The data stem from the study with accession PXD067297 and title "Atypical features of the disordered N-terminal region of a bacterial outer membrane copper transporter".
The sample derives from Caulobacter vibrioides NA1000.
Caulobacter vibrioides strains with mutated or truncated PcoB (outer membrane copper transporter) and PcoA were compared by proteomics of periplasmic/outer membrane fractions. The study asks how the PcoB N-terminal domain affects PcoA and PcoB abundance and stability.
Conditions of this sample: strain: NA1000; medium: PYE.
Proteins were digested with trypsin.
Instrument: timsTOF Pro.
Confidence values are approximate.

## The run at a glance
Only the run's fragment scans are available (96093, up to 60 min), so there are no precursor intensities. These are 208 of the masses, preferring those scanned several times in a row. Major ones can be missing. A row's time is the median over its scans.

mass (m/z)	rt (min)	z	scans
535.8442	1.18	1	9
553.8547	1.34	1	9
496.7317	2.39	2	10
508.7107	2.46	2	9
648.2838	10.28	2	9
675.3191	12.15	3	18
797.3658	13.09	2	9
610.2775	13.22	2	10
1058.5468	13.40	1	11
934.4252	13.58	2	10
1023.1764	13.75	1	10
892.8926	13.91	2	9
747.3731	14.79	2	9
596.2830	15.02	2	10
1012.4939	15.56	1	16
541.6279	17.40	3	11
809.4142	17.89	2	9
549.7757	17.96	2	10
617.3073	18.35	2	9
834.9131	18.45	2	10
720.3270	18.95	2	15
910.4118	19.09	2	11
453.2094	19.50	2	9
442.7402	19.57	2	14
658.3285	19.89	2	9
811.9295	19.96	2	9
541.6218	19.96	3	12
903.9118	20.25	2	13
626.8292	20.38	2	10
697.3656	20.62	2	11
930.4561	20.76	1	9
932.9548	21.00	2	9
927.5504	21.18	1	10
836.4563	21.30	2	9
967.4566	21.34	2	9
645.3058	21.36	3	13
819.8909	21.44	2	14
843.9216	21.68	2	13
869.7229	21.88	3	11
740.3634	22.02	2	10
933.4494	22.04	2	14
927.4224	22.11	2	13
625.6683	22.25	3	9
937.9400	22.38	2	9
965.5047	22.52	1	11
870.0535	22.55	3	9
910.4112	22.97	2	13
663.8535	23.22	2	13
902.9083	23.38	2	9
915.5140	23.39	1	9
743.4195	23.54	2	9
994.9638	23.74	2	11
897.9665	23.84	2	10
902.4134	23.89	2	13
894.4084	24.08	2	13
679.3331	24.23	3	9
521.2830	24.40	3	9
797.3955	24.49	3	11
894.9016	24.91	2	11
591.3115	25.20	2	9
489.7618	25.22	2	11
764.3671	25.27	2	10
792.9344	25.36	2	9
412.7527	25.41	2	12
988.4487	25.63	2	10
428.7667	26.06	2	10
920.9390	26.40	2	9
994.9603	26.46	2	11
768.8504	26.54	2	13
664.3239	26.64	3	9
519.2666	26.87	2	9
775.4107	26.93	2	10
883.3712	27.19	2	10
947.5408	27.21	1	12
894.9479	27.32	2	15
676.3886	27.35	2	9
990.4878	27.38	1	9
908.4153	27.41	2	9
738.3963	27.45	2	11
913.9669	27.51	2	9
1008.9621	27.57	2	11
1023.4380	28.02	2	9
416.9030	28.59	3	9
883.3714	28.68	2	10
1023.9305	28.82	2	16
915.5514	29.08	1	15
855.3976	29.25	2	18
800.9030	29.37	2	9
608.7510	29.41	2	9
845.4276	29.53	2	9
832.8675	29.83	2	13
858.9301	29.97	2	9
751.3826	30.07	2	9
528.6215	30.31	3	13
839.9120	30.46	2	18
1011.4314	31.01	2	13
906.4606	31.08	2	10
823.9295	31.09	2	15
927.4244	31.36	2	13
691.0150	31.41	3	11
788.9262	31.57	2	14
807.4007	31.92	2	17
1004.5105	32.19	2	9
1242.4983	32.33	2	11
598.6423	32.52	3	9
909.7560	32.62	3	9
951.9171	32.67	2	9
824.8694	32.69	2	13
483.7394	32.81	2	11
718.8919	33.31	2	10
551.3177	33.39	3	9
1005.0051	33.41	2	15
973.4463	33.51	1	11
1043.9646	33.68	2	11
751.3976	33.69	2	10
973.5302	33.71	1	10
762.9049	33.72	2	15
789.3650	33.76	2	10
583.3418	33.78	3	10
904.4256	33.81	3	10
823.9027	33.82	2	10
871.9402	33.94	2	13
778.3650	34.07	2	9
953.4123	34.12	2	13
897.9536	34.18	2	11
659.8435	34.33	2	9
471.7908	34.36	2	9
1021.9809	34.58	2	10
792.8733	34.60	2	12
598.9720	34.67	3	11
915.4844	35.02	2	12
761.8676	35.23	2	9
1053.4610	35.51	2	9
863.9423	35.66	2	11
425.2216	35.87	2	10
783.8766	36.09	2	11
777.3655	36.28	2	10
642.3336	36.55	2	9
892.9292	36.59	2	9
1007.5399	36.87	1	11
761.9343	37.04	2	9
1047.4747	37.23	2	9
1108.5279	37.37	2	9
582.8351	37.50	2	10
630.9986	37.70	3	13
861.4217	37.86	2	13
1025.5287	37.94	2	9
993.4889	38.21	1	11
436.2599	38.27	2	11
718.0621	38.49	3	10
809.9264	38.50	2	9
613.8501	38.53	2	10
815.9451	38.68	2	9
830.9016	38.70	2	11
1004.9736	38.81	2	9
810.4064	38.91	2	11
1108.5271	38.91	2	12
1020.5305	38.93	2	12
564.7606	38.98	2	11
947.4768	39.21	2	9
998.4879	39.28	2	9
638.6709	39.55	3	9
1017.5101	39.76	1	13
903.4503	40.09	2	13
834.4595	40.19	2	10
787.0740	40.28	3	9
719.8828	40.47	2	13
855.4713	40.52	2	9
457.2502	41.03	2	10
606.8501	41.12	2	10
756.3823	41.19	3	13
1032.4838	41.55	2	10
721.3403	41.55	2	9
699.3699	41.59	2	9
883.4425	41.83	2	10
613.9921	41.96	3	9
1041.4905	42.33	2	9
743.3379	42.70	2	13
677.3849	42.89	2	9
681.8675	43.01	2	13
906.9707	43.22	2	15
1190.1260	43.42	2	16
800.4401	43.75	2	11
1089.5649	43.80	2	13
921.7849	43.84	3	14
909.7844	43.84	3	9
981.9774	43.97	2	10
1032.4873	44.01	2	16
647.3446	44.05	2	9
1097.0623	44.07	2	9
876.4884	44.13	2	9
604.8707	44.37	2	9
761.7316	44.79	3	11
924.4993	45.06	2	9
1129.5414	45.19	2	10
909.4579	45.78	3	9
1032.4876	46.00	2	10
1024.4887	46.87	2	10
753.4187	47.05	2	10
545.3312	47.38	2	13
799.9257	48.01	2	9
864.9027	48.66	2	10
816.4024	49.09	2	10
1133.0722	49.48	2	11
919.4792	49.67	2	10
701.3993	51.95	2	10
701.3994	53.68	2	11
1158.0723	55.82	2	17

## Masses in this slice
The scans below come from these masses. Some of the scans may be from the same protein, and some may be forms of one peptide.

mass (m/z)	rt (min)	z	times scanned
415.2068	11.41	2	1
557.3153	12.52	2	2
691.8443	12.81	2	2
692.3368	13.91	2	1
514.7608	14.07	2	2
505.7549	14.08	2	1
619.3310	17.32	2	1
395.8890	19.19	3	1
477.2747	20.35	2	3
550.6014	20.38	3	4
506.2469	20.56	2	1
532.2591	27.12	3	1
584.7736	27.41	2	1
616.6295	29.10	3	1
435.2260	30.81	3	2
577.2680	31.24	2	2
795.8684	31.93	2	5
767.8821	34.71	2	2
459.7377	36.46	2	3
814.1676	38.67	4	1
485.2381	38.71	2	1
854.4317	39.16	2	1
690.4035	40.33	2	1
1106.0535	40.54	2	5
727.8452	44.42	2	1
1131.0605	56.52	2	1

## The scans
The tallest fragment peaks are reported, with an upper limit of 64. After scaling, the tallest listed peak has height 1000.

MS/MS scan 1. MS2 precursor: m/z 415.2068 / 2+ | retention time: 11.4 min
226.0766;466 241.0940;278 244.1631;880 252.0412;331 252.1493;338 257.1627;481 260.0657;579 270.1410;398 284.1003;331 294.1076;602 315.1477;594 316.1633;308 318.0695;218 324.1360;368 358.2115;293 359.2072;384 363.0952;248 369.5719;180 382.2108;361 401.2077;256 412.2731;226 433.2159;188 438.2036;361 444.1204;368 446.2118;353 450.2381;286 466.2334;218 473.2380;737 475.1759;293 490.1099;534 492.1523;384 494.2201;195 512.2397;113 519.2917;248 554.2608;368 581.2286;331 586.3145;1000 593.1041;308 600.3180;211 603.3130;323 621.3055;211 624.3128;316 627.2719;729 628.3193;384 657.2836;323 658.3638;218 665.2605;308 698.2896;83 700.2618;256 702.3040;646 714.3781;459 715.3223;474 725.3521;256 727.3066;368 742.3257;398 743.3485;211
Interpreted peaks: y2 (244.1631), y3 (358.2115), y4 (473.2380), y5 (586.3145), y7 (714.3781)
Ranking:
  DGALDNPK (confidence 99%)

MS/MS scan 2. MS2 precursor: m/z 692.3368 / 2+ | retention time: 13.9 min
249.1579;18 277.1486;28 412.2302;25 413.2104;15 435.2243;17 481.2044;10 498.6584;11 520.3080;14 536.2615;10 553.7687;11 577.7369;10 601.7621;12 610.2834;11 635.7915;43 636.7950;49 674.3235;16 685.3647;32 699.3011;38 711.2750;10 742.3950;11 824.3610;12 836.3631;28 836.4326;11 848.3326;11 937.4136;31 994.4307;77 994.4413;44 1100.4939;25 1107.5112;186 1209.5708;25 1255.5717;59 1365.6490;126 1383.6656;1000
Interpreted peaks: a2 (249.1579), y4 (412.2302), internal-YLGT (435.2243), b12-H2O^2 (610.2834), y12^2 (635.7915), b6 (685.3647), y7 (699.3011), b7 (742.3950), y8 (836.3631), y9 (937.4136), y10 (994.4307), b11 (1100.4939), y11 (1107.5112), precursor (1383.6656)
Ranking:
  IYLGTHGDN[+0.9840]GAHK (confidence 90%)

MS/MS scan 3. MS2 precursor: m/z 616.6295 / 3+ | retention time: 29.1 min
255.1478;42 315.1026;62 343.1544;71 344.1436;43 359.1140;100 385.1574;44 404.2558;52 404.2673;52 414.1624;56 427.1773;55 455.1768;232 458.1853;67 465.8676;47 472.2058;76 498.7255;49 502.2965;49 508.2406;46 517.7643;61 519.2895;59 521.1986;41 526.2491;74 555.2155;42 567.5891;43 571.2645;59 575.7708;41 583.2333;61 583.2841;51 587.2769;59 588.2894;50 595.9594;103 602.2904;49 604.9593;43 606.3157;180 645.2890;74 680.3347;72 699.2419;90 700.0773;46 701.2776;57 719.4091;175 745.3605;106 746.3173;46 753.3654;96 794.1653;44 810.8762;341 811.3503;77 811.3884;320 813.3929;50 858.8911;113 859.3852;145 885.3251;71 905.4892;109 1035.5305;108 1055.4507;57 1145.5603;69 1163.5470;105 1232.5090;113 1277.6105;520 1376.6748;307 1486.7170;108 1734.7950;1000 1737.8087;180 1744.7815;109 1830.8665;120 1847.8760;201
Interpreted peaks: b3 (343.1544), internal-DEV (344.1436), y3 (404.2673), b4-NH3 (455.1768), internal-NDEV (458.1853), b4 (472.2058), y8^2 (517.7643), y4 (519.2895), b5 (571.2645), y5 (606.3157), y11-NH3^2 (680.3347), y6 (719.4091), y12^2 (753.3654), y13^2 (810.8762), y14-H2O^2 (858.8911), y14-NH3^2 (859.3852), y7 (905.4892), y9-H2O (1145.5603), y9 (1163.5470), y10 (1277.6105), y11 (1376.6748), y14 (1734.7950), precursor (1847.8760)
Ranking:
  INDEVNEEWISDKTR (confidence 99%)

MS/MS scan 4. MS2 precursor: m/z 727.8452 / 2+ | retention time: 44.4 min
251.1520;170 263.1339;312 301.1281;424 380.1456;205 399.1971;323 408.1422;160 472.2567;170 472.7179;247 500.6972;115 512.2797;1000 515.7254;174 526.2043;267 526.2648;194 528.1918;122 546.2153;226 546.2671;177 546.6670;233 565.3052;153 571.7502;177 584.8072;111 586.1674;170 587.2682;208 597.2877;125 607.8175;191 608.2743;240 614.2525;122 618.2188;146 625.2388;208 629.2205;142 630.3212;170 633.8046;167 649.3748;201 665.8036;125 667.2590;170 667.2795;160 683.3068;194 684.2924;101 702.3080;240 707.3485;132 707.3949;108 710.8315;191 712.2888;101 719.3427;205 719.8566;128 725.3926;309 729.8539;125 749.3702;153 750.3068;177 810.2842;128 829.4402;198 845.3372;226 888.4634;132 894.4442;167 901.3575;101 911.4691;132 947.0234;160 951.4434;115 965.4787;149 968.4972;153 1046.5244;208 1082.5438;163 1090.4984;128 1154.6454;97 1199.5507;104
Interpreted peaks: y4 (399.1971), y5 (512.2797), b5-H2O (526.2043), b10^2 (597.2877), b12^2 (683.3068), y7-H2O (707.3949), b6-H2O (712.2888), precursor-NH3^2 (719.3427), y7 (725.3926), y8-NH3 (894.4442), y8 (911.4691), y9 (968.4972), y10 (1082.5438)
Ranking:
  EGWNGWNVLHTAA (confidence 99%)

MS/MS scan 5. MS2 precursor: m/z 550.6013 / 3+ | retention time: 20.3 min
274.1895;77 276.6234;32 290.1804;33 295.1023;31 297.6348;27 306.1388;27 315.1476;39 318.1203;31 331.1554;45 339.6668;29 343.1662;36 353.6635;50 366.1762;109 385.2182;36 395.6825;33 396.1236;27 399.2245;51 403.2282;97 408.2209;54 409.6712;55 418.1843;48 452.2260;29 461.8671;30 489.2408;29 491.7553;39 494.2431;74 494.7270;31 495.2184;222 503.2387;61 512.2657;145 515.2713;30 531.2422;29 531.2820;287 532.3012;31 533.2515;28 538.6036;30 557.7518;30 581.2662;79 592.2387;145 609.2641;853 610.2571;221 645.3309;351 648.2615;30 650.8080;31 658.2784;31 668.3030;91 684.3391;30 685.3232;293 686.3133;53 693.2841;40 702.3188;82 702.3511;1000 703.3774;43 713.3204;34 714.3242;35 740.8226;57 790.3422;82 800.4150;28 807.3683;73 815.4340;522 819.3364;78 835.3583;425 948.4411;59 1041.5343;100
Interpreted peaks: y2 (274.1895), y6-NH3^2 (343.1662), b6^2 (353.6635), b3 (366.1762), y3-H2O (385.2182), y7-H2O^2 (399.2245), y3 (403.2282), y7^2 (408.2209), b7-NH3^2 (409.6712), b7^2 (418.1843), b9-NH3^2 (494.7270), b4 (495.2184), b9^2 (503.2387), y9-H2O^2 (512.2657), y4 (531.2820), a5 (581.2662), b5-NH3 (592.2387), b5 (609.2641), y5 (645.3309), y6-H2O (684.3391), y6-NH3 (685.3232), y6 (702.3511), y7 (815.4340), b7 (835.3583), b8 (948.4411), y9 (1041.5343)
Ranking:
  DIHENPELGNQEVR (confidence 99%)

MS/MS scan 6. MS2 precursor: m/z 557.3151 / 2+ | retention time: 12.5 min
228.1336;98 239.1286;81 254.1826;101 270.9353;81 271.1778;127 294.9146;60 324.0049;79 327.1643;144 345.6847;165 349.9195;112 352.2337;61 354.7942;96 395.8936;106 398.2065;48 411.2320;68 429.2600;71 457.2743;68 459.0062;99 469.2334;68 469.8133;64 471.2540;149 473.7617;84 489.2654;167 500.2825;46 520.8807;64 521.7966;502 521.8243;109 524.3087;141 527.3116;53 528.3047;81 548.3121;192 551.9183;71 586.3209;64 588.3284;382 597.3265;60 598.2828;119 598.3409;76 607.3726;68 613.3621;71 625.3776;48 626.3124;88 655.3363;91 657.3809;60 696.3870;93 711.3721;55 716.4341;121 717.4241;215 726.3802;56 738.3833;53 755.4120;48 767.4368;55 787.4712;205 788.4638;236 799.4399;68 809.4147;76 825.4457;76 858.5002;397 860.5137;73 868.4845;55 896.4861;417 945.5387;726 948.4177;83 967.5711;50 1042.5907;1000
Interpreted peaks: a3 (228.1336), y3-H2O (271.1778), b4 (327.1643), b5 (398.2065), y5-H2O (471.2540), y5 (489.2654), y11^2 (521.7966), precursor-H2O^2 (548.3121), y6 (588.3284), b7 (625.3776), y7 (716.4341), y8 (787.4712), b9 (825.4457), y9 (858.5002), a10 (868.4845), b10 (896.4861), y10 (945.5387), y11 (1042.5907)
Ranking:
  APSAAKVEAAAK (confidence 99%)

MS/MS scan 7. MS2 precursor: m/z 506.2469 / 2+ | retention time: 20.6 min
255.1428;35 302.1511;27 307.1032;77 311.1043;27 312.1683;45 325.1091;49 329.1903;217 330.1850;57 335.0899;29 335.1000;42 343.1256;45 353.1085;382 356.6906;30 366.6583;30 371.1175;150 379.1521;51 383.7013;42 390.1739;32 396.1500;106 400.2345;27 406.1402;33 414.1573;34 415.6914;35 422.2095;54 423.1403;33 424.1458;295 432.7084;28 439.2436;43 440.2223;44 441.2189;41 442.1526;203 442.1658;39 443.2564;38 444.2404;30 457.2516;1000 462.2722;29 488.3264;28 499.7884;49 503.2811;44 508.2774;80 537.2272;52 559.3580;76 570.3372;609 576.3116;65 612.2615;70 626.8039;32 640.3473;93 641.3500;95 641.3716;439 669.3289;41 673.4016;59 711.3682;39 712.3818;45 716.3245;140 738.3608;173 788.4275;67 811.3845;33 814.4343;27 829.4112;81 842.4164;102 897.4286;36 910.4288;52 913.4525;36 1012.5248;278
Interpreted peaks: y2-NH3 (255.1428), y3-NH3 (312.1683), y3 (329.1903), a4 (343.1256), b4-H2O (353.1085), b4 (371.1175), y4 (400.2345), b5-H2O (424.1458), y5-NH3 (440.2223), b5 (442.1526), y5 (457.2516), b6-H2O (537.2272), y6 (570.3372), b7 (612.2615), y7 (641.3716), y8-NH3 (711.3682)
Ranking:
  [-17.0265]-QDGSALGAGPR (confidence 99%)

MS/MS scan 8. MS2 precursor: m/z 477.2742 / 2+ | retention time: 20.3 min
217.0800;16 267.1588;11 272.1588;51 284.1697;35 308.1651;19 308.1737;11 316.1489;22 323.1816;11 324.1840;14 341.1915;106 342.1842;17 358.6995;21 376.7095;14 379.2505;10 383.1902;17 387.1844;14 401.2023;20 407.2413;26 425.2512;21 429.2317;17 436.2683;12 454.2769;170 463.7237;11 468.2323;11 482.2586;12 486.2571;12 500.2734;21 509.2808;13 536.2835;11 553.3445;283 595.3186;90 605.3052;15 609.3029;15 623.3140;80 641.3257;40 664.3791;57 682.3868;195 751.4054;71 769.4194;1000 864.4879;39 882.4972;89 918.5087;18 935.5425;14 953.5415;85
Interpreted peaks: internal-SE (217.0800), b3 (272.1588), y2 (284.1697), internal-LGH (308.1737), internal-SEV (316.1489), y3-H2O (323.1816), y3 (341.1915), b4-H2O (383.1902), b4 (401.2023), internal-VLGH (407.2413), internal-LSEV (429.2317), y4-H2O (436.2683), y4 (454.2769), b5-H2O (482.2586), b5 (500.2734), y5 (553.3445), y6-H2O (664.3791), y6 (682.3868), y7-H2O (751.4054), y7 (769.4194), y8-H2O (864.4879), y8 (882.4972), precursor (953.5415)
Ranking:
  ALSEVLGHK (confidence 99%)

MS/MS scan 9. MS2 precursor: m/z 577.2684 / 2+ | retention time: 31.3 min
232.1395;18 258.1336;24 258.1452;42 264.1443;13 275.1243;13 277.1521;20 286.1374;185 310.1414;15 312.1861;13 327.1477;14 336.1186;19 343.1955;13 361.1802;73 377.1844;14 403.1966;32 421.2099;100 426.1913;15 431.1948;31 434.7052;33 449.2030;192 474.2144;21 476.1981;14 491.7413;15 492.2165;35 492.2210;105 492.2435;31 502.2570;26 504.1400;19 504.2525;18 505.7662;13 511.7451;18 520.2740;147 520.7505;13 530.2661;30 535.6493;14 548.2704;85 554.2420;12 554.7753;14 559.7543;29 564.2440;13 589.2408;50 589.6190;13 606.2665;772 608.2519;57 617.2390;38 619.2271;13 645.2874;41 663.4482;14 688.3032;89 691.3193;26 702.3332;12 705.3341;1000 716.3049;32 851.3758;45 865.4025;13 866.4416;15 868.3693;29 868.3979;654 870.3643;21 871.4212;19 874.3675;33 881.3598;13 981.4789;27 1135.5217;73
Interpreted peaks: y2 (232.1395), a3 (258.1452), internal-LY (277.1521), b3 (286.1374), y3 (361.1802), internal-YVN (377.1844), a4 (421.2099), y7-NH3^2 (426.1913), b4-H2O (431.1948), y7^2 (434.7052), b4 (449.2030), y4-H2O (474.2144), y4 (492.2210), a5 (520.2740), b5-H2O (530.2661), b5 (548.2704), y5-NH3 (589.2408), y5 (606.2665), b6-NH3 (645.2874), y6-NH3 (688.3032), y6 (705.3341), y7-NH3 (851.3758), y7 (868.3979), y8 (981.4789)
Ranking:
  N[+0.9840]GLYVNMEGR (confidence 98%)

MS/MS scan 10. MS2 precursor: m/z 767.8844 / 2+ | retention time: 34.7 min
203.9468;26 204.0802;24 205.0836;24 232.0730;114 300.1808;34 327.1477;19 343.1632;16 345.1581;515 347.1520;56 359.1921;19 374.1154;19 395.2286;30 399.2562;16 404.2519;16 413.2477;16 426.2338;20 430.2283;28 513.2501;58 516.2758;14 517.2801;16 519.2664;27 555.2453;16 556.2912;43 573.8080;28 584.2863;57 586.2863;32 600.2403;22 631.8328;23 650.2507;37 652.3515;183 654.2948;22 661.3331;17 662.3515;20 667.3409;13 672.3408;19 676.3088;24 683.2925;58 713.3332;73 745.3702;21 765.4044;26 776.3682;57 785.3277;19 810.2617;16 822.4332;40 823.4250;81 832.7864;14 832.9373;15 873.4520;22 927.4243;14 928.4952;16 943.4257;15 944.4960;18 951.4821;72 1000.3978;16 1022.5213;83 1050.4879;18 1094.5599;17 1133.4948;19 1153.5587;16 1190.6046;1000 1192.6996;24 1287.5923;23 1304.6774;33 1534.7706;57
Interpreted peaks: a2 (204.0802), b2 (232.0730), b3-H2O (327.1477), b3 (345.1581), y3 (395.2286), b5 (513.2501), a6 (556.2912), b6 (584.2863), y12^2 (652.3515), b7 (713.3332), y6 (765.4044), y7 (822.4332), y8 (951.4821), y9 (1022.5213), y11 (1190.6046), b12 (1287.5923)
Ranking:
  C[+57.0215]ALPAAEGQEIFTK (confidence 99%)

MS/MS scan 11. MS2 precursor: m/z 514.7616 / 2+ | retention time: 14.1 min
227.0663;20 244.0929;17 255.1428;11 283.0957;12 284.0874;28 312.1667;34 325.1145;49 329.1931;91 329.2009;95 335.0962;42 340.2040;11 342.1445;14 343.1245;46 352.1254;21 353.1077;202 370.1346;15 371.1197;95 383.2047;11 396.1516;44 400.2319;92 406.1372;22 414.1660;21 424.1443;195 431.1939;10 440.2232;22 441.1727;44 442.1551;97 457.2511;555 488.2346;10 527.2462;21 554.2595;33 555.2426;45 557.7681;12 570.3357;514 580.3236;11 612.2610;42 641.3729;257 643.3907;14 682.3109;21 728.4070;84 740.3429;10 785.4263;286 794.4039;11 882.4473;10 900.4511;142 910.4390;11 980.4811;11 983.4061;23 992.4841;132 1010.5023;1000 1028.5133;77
Compared with scan 7, this peptide measures about 17.03 Da heavier. Recurring here: scan 7's y3, y4, y5, y6 and y7.
Interpreted peaks: b2-NH3 (227.0663), b2 (244.0929), y2-NH3 (255.1428), b3-NH3 (284.0874), y3-NH3 (312.1667), y3 (329.1931), b4-H2O (370.1346), b4-NH3 (371.1197), y4-NH3 (383.2047), y4 (400.2319), y5-NH3 (440.2232), b5-H2O (441.1727), b5-NH3 (442.1551), y5 (457.2511), b6-H2O (554.2595), b6-NH3 (555.2426), y6 (570.3357), b7-NH3 (612.2610), y7 (641.3729), b8-H2O (682.3109), y8 (728.4070), y9 (785.4263), y10-H2O (882.4473), y10 (900.4511), precursor (1028.5133)
Ranking:
  QDGSALGAGPR (confidence 99%)

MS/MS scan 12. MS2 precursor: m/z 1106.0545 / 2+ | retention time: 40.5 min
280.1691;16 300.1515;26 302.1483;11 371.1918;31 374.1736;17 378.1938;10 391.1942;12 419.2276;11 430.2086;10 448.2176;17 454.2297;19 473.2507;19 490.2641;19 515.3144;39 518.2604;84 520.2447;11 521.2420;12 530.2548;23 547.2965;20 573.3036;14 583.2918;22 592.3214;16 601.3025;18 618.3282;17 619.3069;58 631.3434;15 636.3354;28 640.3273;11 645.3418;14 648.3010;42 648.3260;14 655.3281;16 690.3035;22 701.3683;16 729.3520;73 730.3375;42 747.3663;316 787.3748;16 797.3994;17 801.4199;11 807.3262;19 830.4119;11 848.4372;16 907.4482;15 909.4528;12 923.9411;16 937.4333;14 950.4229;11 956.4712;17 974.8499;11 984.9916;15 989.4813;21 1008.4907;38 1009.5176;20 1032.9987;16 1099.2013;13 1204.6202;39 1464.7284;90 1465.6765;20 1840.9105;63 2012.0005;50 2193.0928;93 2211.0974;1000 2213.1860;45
Interpreted peaks: b3 (300.1515), b4 (371.1918), internal-VAFT (419.2276), internal-AFTQ (448.2176), a5 (490.2641), y5 (515.3144), b5 (518.2604), b6-H2O (601.3025), b6 (619.3069), internal-PVTYND (690.3035), b7-H2O (729.3520), b7-NH3 (730.3375), b7 (747.3663), y8 (907.4482), y17^2 (956.4712), b9-H2O (989.4813), y9 (1008.4907), y11 (1204.6202), y13 (1464.7284), y16 (1840.9105), precursor (2211.0974)
Ranking:
  AEVAFTQPYPVTYNDPALSK (confidence 90%)

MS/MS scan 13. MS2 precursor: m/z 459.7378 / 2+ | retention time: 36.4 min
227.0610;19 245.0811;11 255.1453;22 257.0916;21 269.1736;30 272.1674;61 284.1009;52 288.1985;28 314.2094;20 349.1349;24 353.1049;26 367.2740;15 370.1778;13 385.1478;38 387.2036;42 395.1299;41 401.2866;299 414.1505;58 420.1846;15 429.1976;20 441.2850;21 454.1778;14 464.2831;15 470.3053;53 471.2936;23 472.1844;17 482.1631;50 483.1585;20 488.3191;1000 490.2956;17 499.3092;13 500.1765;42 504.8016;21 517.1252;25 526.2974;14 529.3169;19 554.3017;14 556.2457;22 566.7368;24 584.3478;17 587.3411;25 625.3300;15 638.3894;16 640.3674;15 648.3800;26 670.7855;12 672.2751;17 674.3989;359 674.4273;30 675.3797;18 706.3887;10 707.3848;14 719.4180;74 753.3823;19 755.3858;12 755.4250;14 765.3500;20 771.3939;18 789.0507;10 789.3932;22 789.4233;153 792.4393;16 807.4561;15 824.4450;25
Interpreted peaks: internal-SIL (314.2094), internal-WSI (387.2036), y3 (401.2866), y4-H2O (470.3053), y4-NH3 (471.2936), y4 (488.3191), b4-H2O (500.1765), y5 (674.3989), y6 (789.4233)
Ranking:
  EDWSILR (confidence 99%)

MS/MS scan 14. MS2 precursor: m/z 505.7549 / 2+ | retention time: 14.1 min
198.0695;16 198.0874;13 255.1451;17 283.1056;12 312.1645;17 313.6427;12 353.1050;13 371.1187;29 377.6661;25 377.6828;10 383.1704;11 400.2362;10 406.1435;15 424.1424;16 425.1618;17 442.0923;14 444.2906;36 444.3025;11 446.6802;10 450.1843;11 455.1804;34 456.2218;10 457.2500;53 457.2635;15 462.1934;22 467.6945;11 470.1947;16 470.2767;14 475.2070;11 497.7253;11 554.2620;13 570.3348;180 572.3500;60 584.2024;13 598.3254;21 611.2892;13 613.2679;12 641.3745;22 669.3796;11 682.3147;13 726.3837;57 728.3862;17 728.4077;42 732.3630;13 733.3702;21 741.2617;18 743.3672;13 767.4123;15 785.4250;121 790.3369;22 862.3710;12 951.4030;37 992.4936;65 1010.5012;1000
Relative to scan 11, this peptide measures about 18.01 Da lighter. Recurring here: that scan's y4, y5, y6, y7, y8 and y9.
Interpreted peaks: a2 (198.0874), y2-NH3 (255.1451), b3 (283.1056), y3-NH3 (312.1645), b4-NH3 (353.1050), y4 (400.2362), b5-NH3 (424.1424), y5 (457.2500), b6 (554.2620), y6 (570.3348), b7 (611.2892), y7 (641.3745), b8 (682.3147), y8 (728.4077), y9-H2O (767.4123), y9 (785.4250), precursor (1010.5012)
Ranking:
  QD[-18.0106]GSALGAGPR (confidence 90%)

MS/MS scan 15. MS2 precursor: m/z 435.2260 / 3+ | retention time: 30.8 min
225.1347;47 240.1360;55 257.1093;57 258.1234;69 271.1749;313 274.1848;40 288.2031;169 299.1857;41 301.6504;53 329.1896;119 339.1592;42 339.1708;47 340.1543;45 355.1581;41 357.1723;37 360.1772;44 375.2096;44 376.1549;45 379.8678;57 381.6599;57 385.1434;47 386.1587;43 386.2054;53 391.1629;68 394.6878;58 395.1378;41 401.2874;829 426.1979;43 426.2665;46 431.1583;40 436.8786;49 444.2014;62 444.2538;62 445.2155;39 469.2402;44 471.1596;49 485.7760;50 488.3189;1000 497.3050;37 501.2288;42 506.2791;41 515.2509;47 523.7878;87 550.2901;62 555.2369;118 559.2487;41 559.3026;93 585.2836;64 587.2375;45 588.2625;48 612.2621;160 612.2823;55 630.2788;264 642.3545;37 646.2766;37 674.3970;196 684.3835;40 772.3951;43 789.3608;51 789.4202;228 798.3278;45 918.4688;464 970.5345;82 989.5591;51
Compared with scan 13, this peptide measures about 385.20 Da heavier. Shared peaks include scan 13's y3, y4, y5 and y6.
Interpreted peaks: b5^2 (258.1234), y2-NH3 (271.1749), y2 (288.2031), y5-NH3^2 (329.1896), b4 (386.2054), y3 (401.2874), internal-EDW (431.1583), y4 (488.3189), b5 (515.2509), y8^2 (523.7878), y9-H2O^2 (550.2901), internal-KEDW (559.2487), y9^2 (559.3026), b6-H2O (612.2621), b6 (630.2788), y5 (674.3970), y6-NH3 (772.3951), y6 (789.4202), b7-H2O (798.3278), y7 (918.4688)
Ranking:
  GEAKEDWSILR (confidence 99%)

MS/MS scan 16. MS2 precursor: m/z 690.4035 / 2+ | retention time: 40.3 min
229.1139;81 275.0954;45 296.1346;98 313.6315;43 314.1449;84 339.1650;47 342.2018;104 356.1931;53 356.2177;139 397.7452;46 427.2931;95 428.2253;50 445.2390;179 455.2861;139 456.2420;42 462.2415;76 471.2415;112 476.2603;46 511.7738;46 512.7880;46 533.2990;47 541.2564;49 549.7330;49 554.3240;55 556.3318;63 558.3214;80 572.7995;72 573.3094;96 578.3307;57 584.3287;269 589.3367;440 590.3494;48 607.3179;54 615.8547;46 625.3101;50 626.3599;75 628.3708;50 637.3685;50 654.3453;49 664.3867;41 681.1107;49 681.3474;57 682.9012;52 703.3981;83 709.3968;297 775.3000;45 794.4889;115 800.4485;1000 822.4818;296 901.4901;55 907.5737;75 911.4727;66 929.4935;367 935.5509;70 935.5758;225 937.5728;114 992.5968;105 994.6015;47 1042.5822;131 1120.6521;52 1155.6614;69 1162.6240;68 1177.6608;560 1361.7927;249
Interpreted peaks: internal-GQGA (314.1449), internal-IGQG (356.1931), b4 (428.2253), y5 (445.2390), y6 (558.3214), b12^2 (589.3367), b13-H2O^2 (615.8547), b7 (709.3968), a8 (794.4889), b8 (822.4818), a9 (907.5737), y10-NH3 (935.5509), b9 (935.5758), b10 (992.5968), b11 (1120.6521), b12 (1177.6608)
Ranking:
  AAERPAIIIGQGAL (confidence 99%)

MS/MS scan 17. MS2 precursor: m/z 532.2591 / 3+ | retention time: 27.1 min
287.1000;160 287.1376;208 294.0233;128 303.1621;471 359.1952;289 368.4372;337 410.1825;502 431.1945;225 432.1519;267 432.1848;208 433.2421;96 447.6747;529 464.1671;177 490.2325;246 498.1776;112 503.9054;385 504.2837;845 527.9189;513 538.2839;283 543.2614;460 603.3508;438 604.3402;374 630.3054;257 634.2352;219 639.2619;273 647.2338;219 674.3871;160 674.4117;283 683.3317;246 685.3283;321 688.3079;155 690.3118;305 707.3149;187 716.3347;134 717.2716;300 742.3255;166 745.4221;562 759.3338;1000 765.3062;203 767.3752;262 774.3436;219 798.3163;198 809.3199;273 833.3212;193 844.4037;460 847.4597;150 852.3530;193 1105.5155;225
Interpreted peaks: internal-ASGA (287.1376), b4 (359.1952), y5 (433.2421), b5 (490.2325), y6 (504.2837), b6-H2O (543.2614), y7 (603.3508), y8 (674.3871), b7 (690.3118), y9 (745.4221), y12 (1105.5155)
Ranking:
  ASVTMAEC[+57.0215]AAVASGAAK (confidence 99%)

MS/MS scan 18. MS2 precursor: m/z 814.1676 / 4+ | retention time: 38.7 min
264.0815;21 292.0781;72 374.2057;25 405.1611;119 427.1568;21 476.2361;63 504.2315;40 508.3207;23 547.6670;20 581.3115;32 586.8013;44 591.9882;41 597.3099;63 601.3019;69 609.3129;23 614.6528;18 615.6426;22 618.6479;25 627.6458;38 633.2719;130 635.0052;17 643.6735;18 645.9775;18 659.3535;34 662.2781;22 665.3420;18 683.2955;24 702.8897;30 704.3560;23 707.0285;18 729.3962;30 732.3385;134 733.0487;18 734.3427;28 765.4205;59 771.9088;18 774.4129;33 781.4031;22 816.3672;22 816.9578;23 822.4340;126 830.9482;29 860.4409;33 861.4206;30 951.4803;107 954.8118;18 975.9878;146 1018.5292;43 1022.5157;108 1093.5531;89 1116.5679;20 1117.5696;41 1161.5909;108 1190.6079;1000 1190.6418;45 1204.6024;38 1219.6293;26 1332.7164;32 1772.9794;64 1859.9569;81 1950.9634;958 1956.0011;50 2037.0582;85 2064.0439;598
Compared with scan 10, this peptide measures about 1718.89 Da heavier. Shared peaks include scan 10's y6, y7, y8, y9 and y11. Moved by the same mass: that scan's b2 to 1950.9634 (b18 here), b3 to 2064.0439 (b19 here).
Interpreted peaks: a2 (264.0815), b2 (292.0781), y6-H2O^2 (374.2057), b3 (405.1611), y8^2 (476.2361), b4 (504.2315), y4 (508.3207), y11-H2O^2 (586.8013), b5 (633.2719), b6 (732.3385), y6 (765.4205), b14^2 (781.4031), y7 (822.4340), b7 (860.4409), y8 (951.4803), b18^2 (975.9878), y9 (1022.5157), y10 (1093.5531), b21^2 (1116.5679), y11 (1190.6079), b18 (1950.9634), b19 (2064.0439)
Ranking:
  MC[+57.0215]LVEVKPGPPKPQASC[+57.0215]ALPAAEGQEIFTK (confidence 99%)

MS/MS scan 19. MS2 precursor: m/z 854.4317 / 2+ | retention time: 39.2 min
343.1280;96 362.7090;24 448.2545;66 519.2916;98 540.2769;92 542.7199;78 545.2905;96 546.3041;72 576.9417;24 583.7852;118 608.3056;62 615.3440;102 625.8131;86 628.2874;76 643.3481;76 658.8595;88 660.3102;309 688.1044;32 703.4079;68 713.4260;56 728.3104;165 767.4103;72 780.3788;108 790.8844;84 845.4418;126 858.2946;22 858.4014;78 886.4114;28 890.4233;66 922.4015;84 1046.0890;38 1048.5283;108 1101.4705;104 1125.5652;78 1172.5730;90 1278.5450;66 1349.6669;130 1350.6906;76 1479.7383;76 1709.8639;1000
Interpreted peaks: y5 (519.2916), b5 (545.2905), y6-NH3 (615.3440), b6 (660.3102), y7 (703.4079), b8 (890.4233), y10 (1048.5283), y13 (1349.6669)
Ranking:
  KTESVDVMDALGSSIR (confidence 90%)

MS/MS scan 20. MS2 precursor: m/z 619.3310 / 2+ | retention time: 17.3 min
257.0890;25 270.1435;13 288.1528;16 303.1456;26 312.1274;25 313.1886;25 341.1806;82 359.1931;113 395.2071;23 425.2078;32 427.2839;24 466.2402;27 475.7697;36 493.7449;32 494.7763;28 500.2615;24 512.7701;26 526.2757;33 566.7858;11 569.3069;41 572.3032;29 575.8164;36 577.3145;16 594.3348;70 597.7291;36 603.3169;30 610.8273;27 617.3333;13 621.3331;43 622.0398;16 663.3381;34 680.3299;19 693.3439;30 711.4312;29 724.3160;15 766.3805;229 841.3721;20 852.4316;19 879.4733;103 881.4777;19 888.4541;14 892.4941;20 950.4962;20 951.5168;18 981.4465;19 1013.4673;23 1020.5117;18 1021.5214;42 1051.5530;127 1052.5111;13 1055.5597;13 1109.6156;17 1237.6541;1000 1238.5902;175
Interpreted peaks: b3-H2O (270.1435), b3 (288.1528), b4-H2O (341.1806), b4 (359.1931), y10^2 (526.2757), y11^2 (575.8164), y5-NH3 (577.3145), y5 (594.3348), precursor-NH3^2 (610.8273), y7 (766.3805), y8 (879.4733), y9 (950.4962), b10 (1020.5117), y10 (1051.5530), precursor (1237.6541)
Ranking:
  SVTAIGDRYGAK (confidence 99%)

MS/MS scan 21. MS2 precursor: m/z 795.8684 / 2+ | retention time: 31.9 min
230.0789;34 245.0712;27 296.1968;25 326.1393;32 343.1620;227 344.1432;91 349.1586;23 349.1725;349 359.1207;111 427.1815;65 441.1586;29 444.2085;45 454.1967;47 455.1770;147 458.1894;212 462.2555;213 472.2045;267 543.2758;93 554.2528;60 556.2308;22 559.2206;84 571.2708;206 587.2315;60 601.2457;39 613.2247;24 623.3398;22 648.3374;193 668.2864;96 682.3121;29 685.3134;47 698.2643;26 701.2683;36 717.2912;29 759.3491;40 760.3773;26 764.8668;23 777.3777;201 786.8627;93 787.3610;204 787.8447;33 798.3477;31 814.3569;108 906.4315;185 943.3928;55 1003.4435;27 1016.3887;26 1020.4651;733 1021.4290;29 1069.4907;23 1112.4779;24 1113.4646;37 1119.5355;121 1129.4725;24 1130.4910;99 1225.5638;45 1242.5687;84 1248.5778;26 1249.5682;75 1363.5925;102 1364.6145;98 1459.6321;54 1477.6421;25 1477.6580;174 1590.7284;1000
Against scan 3, this peptide measures about 257.14 Da lighter. Shared peaks include that scan's b3, b4 and b5. Shifted by that mass: scan 3's y5 to 349.1725 (y3 here), y6 to 462.2555 (y4 here), y7 to 648.3374 (y5 here), y10 to 1020.4651 (y8 here), y11 to 1119.5355 (y9 here).
Interpreted peaks: internal-ND (230.0789), b3-NH3 (326.1393), b3 (343.1620), internal-DEV (344.1432), y3 (349.1725), internal-NDE (359.1207), a4 (444.2085), b4-H2O (454.1967), b4-NH3 (455.1770), internal-NDEV (458.1894), y4 (462.2555), b4 (472.2045), a5 (543.2758), b5-NH3 (554.2528), b5 (571.2708), y5 (648.3374), b6-NH3 (668.2864), y11^2 (682.3121), b6 (685.3134), y6 (777.3777), precursor-H2O^2 (786.8627), precursor-NH3^2 (787.3610), b7 (814.3569), y7 (906.4315), b8 (943.3928), y8-NH3 (1003.4435), y8 (1020.4651), y9 (1119.5355), b9 (1129.4725), b10 (1242.5687), y10 (1248.5778), y11 (1363.5925), y12-H2O (1459.6321), y12 (1477.6421), precursor (1590.7284)
Ranking:
  INDEVNEEWISDK (confidence 99%)

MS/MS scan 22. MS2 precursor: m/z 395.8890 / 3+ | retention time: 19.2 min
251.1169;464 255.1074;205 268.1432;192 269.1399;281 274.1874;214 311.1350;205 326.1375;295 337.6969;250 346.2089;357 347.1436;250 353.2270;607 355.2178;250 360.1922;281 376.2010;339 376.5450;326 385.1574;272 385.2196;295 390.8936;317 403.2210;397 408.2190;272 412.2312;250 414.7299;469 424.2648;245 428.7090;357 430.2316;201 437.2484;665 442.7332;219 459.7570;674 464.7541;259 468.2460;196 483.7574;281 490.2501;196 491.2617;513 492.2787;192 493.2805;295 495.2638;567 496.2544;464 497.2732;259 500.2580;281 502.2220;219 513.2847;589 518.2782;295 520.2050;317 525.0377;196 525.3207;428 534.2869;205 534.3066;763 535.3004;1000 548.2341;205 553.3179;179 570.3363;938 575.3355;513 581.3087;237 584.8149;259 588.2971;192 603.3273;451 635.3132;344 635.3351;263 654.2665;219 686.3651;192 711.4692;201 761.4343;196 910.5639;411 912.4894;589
Interpreted peaks: b2-NH3 (251.1169), b2 (268.1432), y2 (274.1874), a3 (353.2270), internal-PYV (360.1922), internal-RLD (385.2196), y6^2 (403.2210), y3 (437.2484), y7^2 (459.7570), b4 (496.2544), b8-H2O^2 (497.2732), y4 (534.3066), b5-NH3 (635.3351)
Ranking:
  [-17.0265]-QRLDRPYVR (confidence 99%)

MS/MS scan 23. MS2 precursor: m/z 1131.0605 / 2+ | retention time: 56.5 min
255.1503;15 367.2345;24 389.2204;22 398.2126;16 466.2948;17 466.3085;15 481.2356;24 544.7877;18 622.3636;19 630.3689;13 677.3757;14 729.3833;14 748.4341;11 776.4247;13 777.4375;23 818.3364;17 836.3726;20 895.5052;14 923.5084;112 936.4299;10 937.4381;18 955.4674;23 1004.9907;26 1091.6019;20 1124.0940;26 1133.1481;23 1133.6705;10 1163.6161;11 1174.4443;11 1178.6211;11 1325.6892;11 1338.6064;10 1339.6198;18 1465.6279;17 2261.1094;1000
Interpreted peaks: b5 (466.3085), b7 (776.4247), y8-NH3 (818.3364), b8 (923.5084), y9 (936.4299), b10 (1091.6019), b12 (1325.6892), y13 (1338.6064), precursor (2261.1094)
Ranking:
  GPVVLYFFPAAYTAGC[+57.0215]TAEAR (confidence 90%)

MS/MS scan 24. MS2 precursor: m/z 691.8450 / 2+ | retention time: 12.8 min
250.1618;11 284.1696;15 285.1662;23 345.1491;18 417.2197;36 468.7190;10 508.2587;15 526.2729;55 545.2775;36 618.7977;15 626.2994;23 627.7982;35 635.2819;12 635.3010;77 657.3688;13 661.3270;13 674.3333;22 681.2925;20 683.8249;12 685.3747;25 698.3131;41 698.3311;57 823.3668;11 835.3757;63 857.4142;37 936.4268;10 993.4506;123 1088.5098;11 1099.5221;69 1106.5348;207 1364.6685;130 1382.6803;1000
Against scan 2, this peptide measures about 0.98 Da lighter. Recurring here: that scan's b6. Moved by the same mass: scan 2's b11 to 1099.5221, y7 to 698.3131, y8 to 835.3757, y9 to 936.4268, y10 to 993.4506.
Interpreted peaks: y2 (284.1696), y9^2 (468.7190), y5 (526.2729), b12^2 (618.7977), y12-H2O^2 (626.2994), y12^2 (635.3010), a6 (657.3688), y7-NH3 (681.2925), b6 (685.3747), y7 (698.3131), y8 (835.3757), b8 (857.4142), y9 (936.4268), y10 (993.4506), y11-H2O (1088.5098), b11 (1099.5221), y11 (1106.5348), precursor (1382.6803)
Ranking:
  IYLGTHGDNGAHK (confidence 99%)

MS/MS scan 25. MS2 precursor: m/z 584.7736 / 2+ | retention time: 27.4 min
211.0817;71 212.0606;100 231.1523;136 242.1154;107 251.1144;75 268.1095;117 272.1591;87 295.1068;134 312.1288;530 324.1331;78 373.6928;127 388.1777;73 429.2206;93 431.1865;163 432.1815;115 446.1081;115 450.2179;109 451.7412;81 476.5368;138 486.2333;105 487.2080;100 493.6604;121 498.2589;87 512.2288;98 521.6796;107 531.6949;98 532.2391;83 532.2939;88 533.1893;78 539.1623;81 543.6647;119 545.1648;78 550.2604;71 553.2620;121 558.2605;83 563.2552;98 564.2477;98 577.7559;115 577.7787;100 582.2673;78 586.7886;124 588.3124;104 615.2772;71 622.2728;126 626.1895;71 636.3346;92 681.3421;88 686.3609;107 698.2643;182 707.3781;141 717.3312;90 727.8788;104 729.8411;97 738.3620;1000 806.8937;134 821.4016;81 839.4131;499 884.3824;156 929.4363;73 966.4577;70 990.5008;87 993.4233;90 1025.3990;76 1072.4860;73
Interpreted peaks: b4-NH3 (431.1865), y5-CH4SO (558.2605), y5 (622.2728), y7 (884.3824), y9-CH4SO (990.5008)
Ranking:
  NGLYVNM[+15.9949]EGR (confidence 60%)

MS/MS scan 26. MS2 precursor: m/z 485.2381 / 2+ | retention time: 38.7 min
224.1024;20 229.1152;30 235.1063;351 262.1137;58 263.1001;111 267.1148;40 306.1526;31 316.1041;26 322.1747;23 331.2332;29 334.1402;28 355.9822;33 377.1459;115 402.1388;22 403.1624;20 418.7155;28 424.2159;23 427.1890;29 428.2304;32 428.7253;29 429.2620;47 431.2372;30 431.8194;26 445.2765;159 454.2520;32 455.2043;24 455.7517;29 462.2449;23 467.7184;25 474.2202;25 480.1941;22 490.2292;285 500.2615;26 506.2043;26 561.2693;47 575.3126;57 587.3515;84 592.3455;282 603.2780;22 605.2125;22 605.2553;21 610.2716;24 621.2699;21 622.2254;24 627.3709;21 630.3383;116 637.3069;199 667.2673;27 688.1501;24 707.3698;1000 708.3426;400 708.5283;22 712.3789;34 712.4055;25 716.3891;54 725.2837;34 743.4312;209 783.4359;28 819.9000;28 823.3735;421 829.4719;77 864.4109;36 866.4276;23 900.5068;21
Interpreted peaks: a2 (235.1063), b2 (263.1001), y3 (331.2332), internal-DFN (377.1459), y7-H2O^2 (418.7155), y4 (445.2765), internal-DFNL (490.2292), y5-NH3 (575.3126), y5 (592.3455), y6 (707.3698)
Ranking:
  DFDFNLAK (confidence 99%)
Apparently also in the isolation window: FDAFWER/2 at m/z 485.72, with b3 (334.1402), y4 (637.3069), y5 (708.3426), y6 (823.3735)

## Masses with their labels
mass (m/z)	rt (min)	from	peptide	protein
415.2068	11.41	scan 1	DGALDNPK	N-acyl-L-amino acid amidohydrolase (A0A0H3C9C6)
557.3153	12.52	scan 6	APSAAKVEAAAK	N-acyl-L-amino acid amidohydrolase (A0A0H3C9C6)
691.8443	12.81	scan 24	IYLGTHGDNGAHK	nuoG
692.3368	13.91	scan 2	IYLGTHGDN[+0.9840]GAHK	nuoG
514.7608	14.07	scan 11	QDGSALGAGPR	nuoG
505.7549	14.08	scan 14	QD[-18.0106]GSALGAGPR	nuoG
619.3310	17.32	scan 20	SVTAIGDRYGAK	N-acyl-L-amino acid amidohydrolase (A0A0H3C9C6)
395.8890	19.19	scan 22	[-17.0265]-QRLDRPYVR	nuoG
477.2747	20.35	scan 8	ALSEVLGHK	nuoG
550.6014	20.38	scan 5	DIHENPELGNQEVR	N-acyl-L-amino acid amidohydrolase (A0A0H3C9C6)
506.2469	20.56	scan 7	[-17.0265]-QDGSALGAGPR	nuoG
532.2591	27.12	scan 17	ASVTMAEC[+57.0215]AAVASGAAK	nuoG
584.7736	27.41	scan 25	NGLYVNM[+15.9949]EGR (uncertain)	nuoG, if the peptide is right
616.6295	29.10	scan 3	INDEVNEEWISDKTR	nuoG
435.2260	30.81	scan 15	GEAKEDWSILR	nuoG
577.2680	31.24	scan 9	N[+0.9840]GLYVNMEGR	nuoG
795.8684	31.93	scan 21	INDEVNEEWISDK	nuoG
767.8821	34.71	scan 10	C[+57.0215]ALPAAEGQEIFTK	nuoG
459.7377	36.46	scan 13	EDWSILR	nuoG
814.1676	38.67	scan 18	MC[+57.0215]LVEVKPGPPKPQASC[+57.0215]ALPAAEGQEIFTK	nuoG
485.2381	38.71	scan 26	DFDFNLAK	thioredoxin-dependent peroxiredoxin (A0A0H3C7B2)
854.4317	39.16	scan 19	KTESVDVMDALGSSIR	nuoG
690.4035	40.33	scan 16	AAERPAIIIGQGAL	nuoG
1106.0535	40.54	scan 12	AEVAFTQPYPVTYNDPALSK	N-acyl-L-amino acid amidohydrolase (A0A0H3C9C6)
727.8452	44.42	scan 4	EGWNGWNVLHTAA	nuoG
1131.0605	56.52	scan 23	GPVVLYFFPAAYTAGC[+57.0215]TAEAR	thioredoxin-dependent peroxiredoxin (A0A0H3C7B2)

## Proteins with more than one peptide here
- Scans 1, 5, 6, 12 and 20: 5 peptides of N-acyl-L-amino acid amidohydrolase (CCNA_02540, A0A0H3C9C6). These scans cover residues 23-34, 46-59, 187-194 and 315-346 of its 432 residues.
- Scans 2, 3, 4, 7, 8, 9, 10, 11, 13, 14, 15, 16, 17, 18, 19, 21, 22 and 24: 15 peptides of NADH-quinone oxidoreductase (nuoG, A0A0H3C8S6). These scans cover residues 47-76, 218-233, 248-262, 271-279, 340-350, 436-449, 473-485, 534-546, 560-569, 581-600 and 666-682 of its 686 residues. Scan 25 may belong here too.
- Scans 23 and 26: 2 peptides of thioredoxin-dependent peroxiredoxin (CCNA_01745, A0A0H3C7B2). These scans cover residues 42-49 and 54-74 of its 177 residues.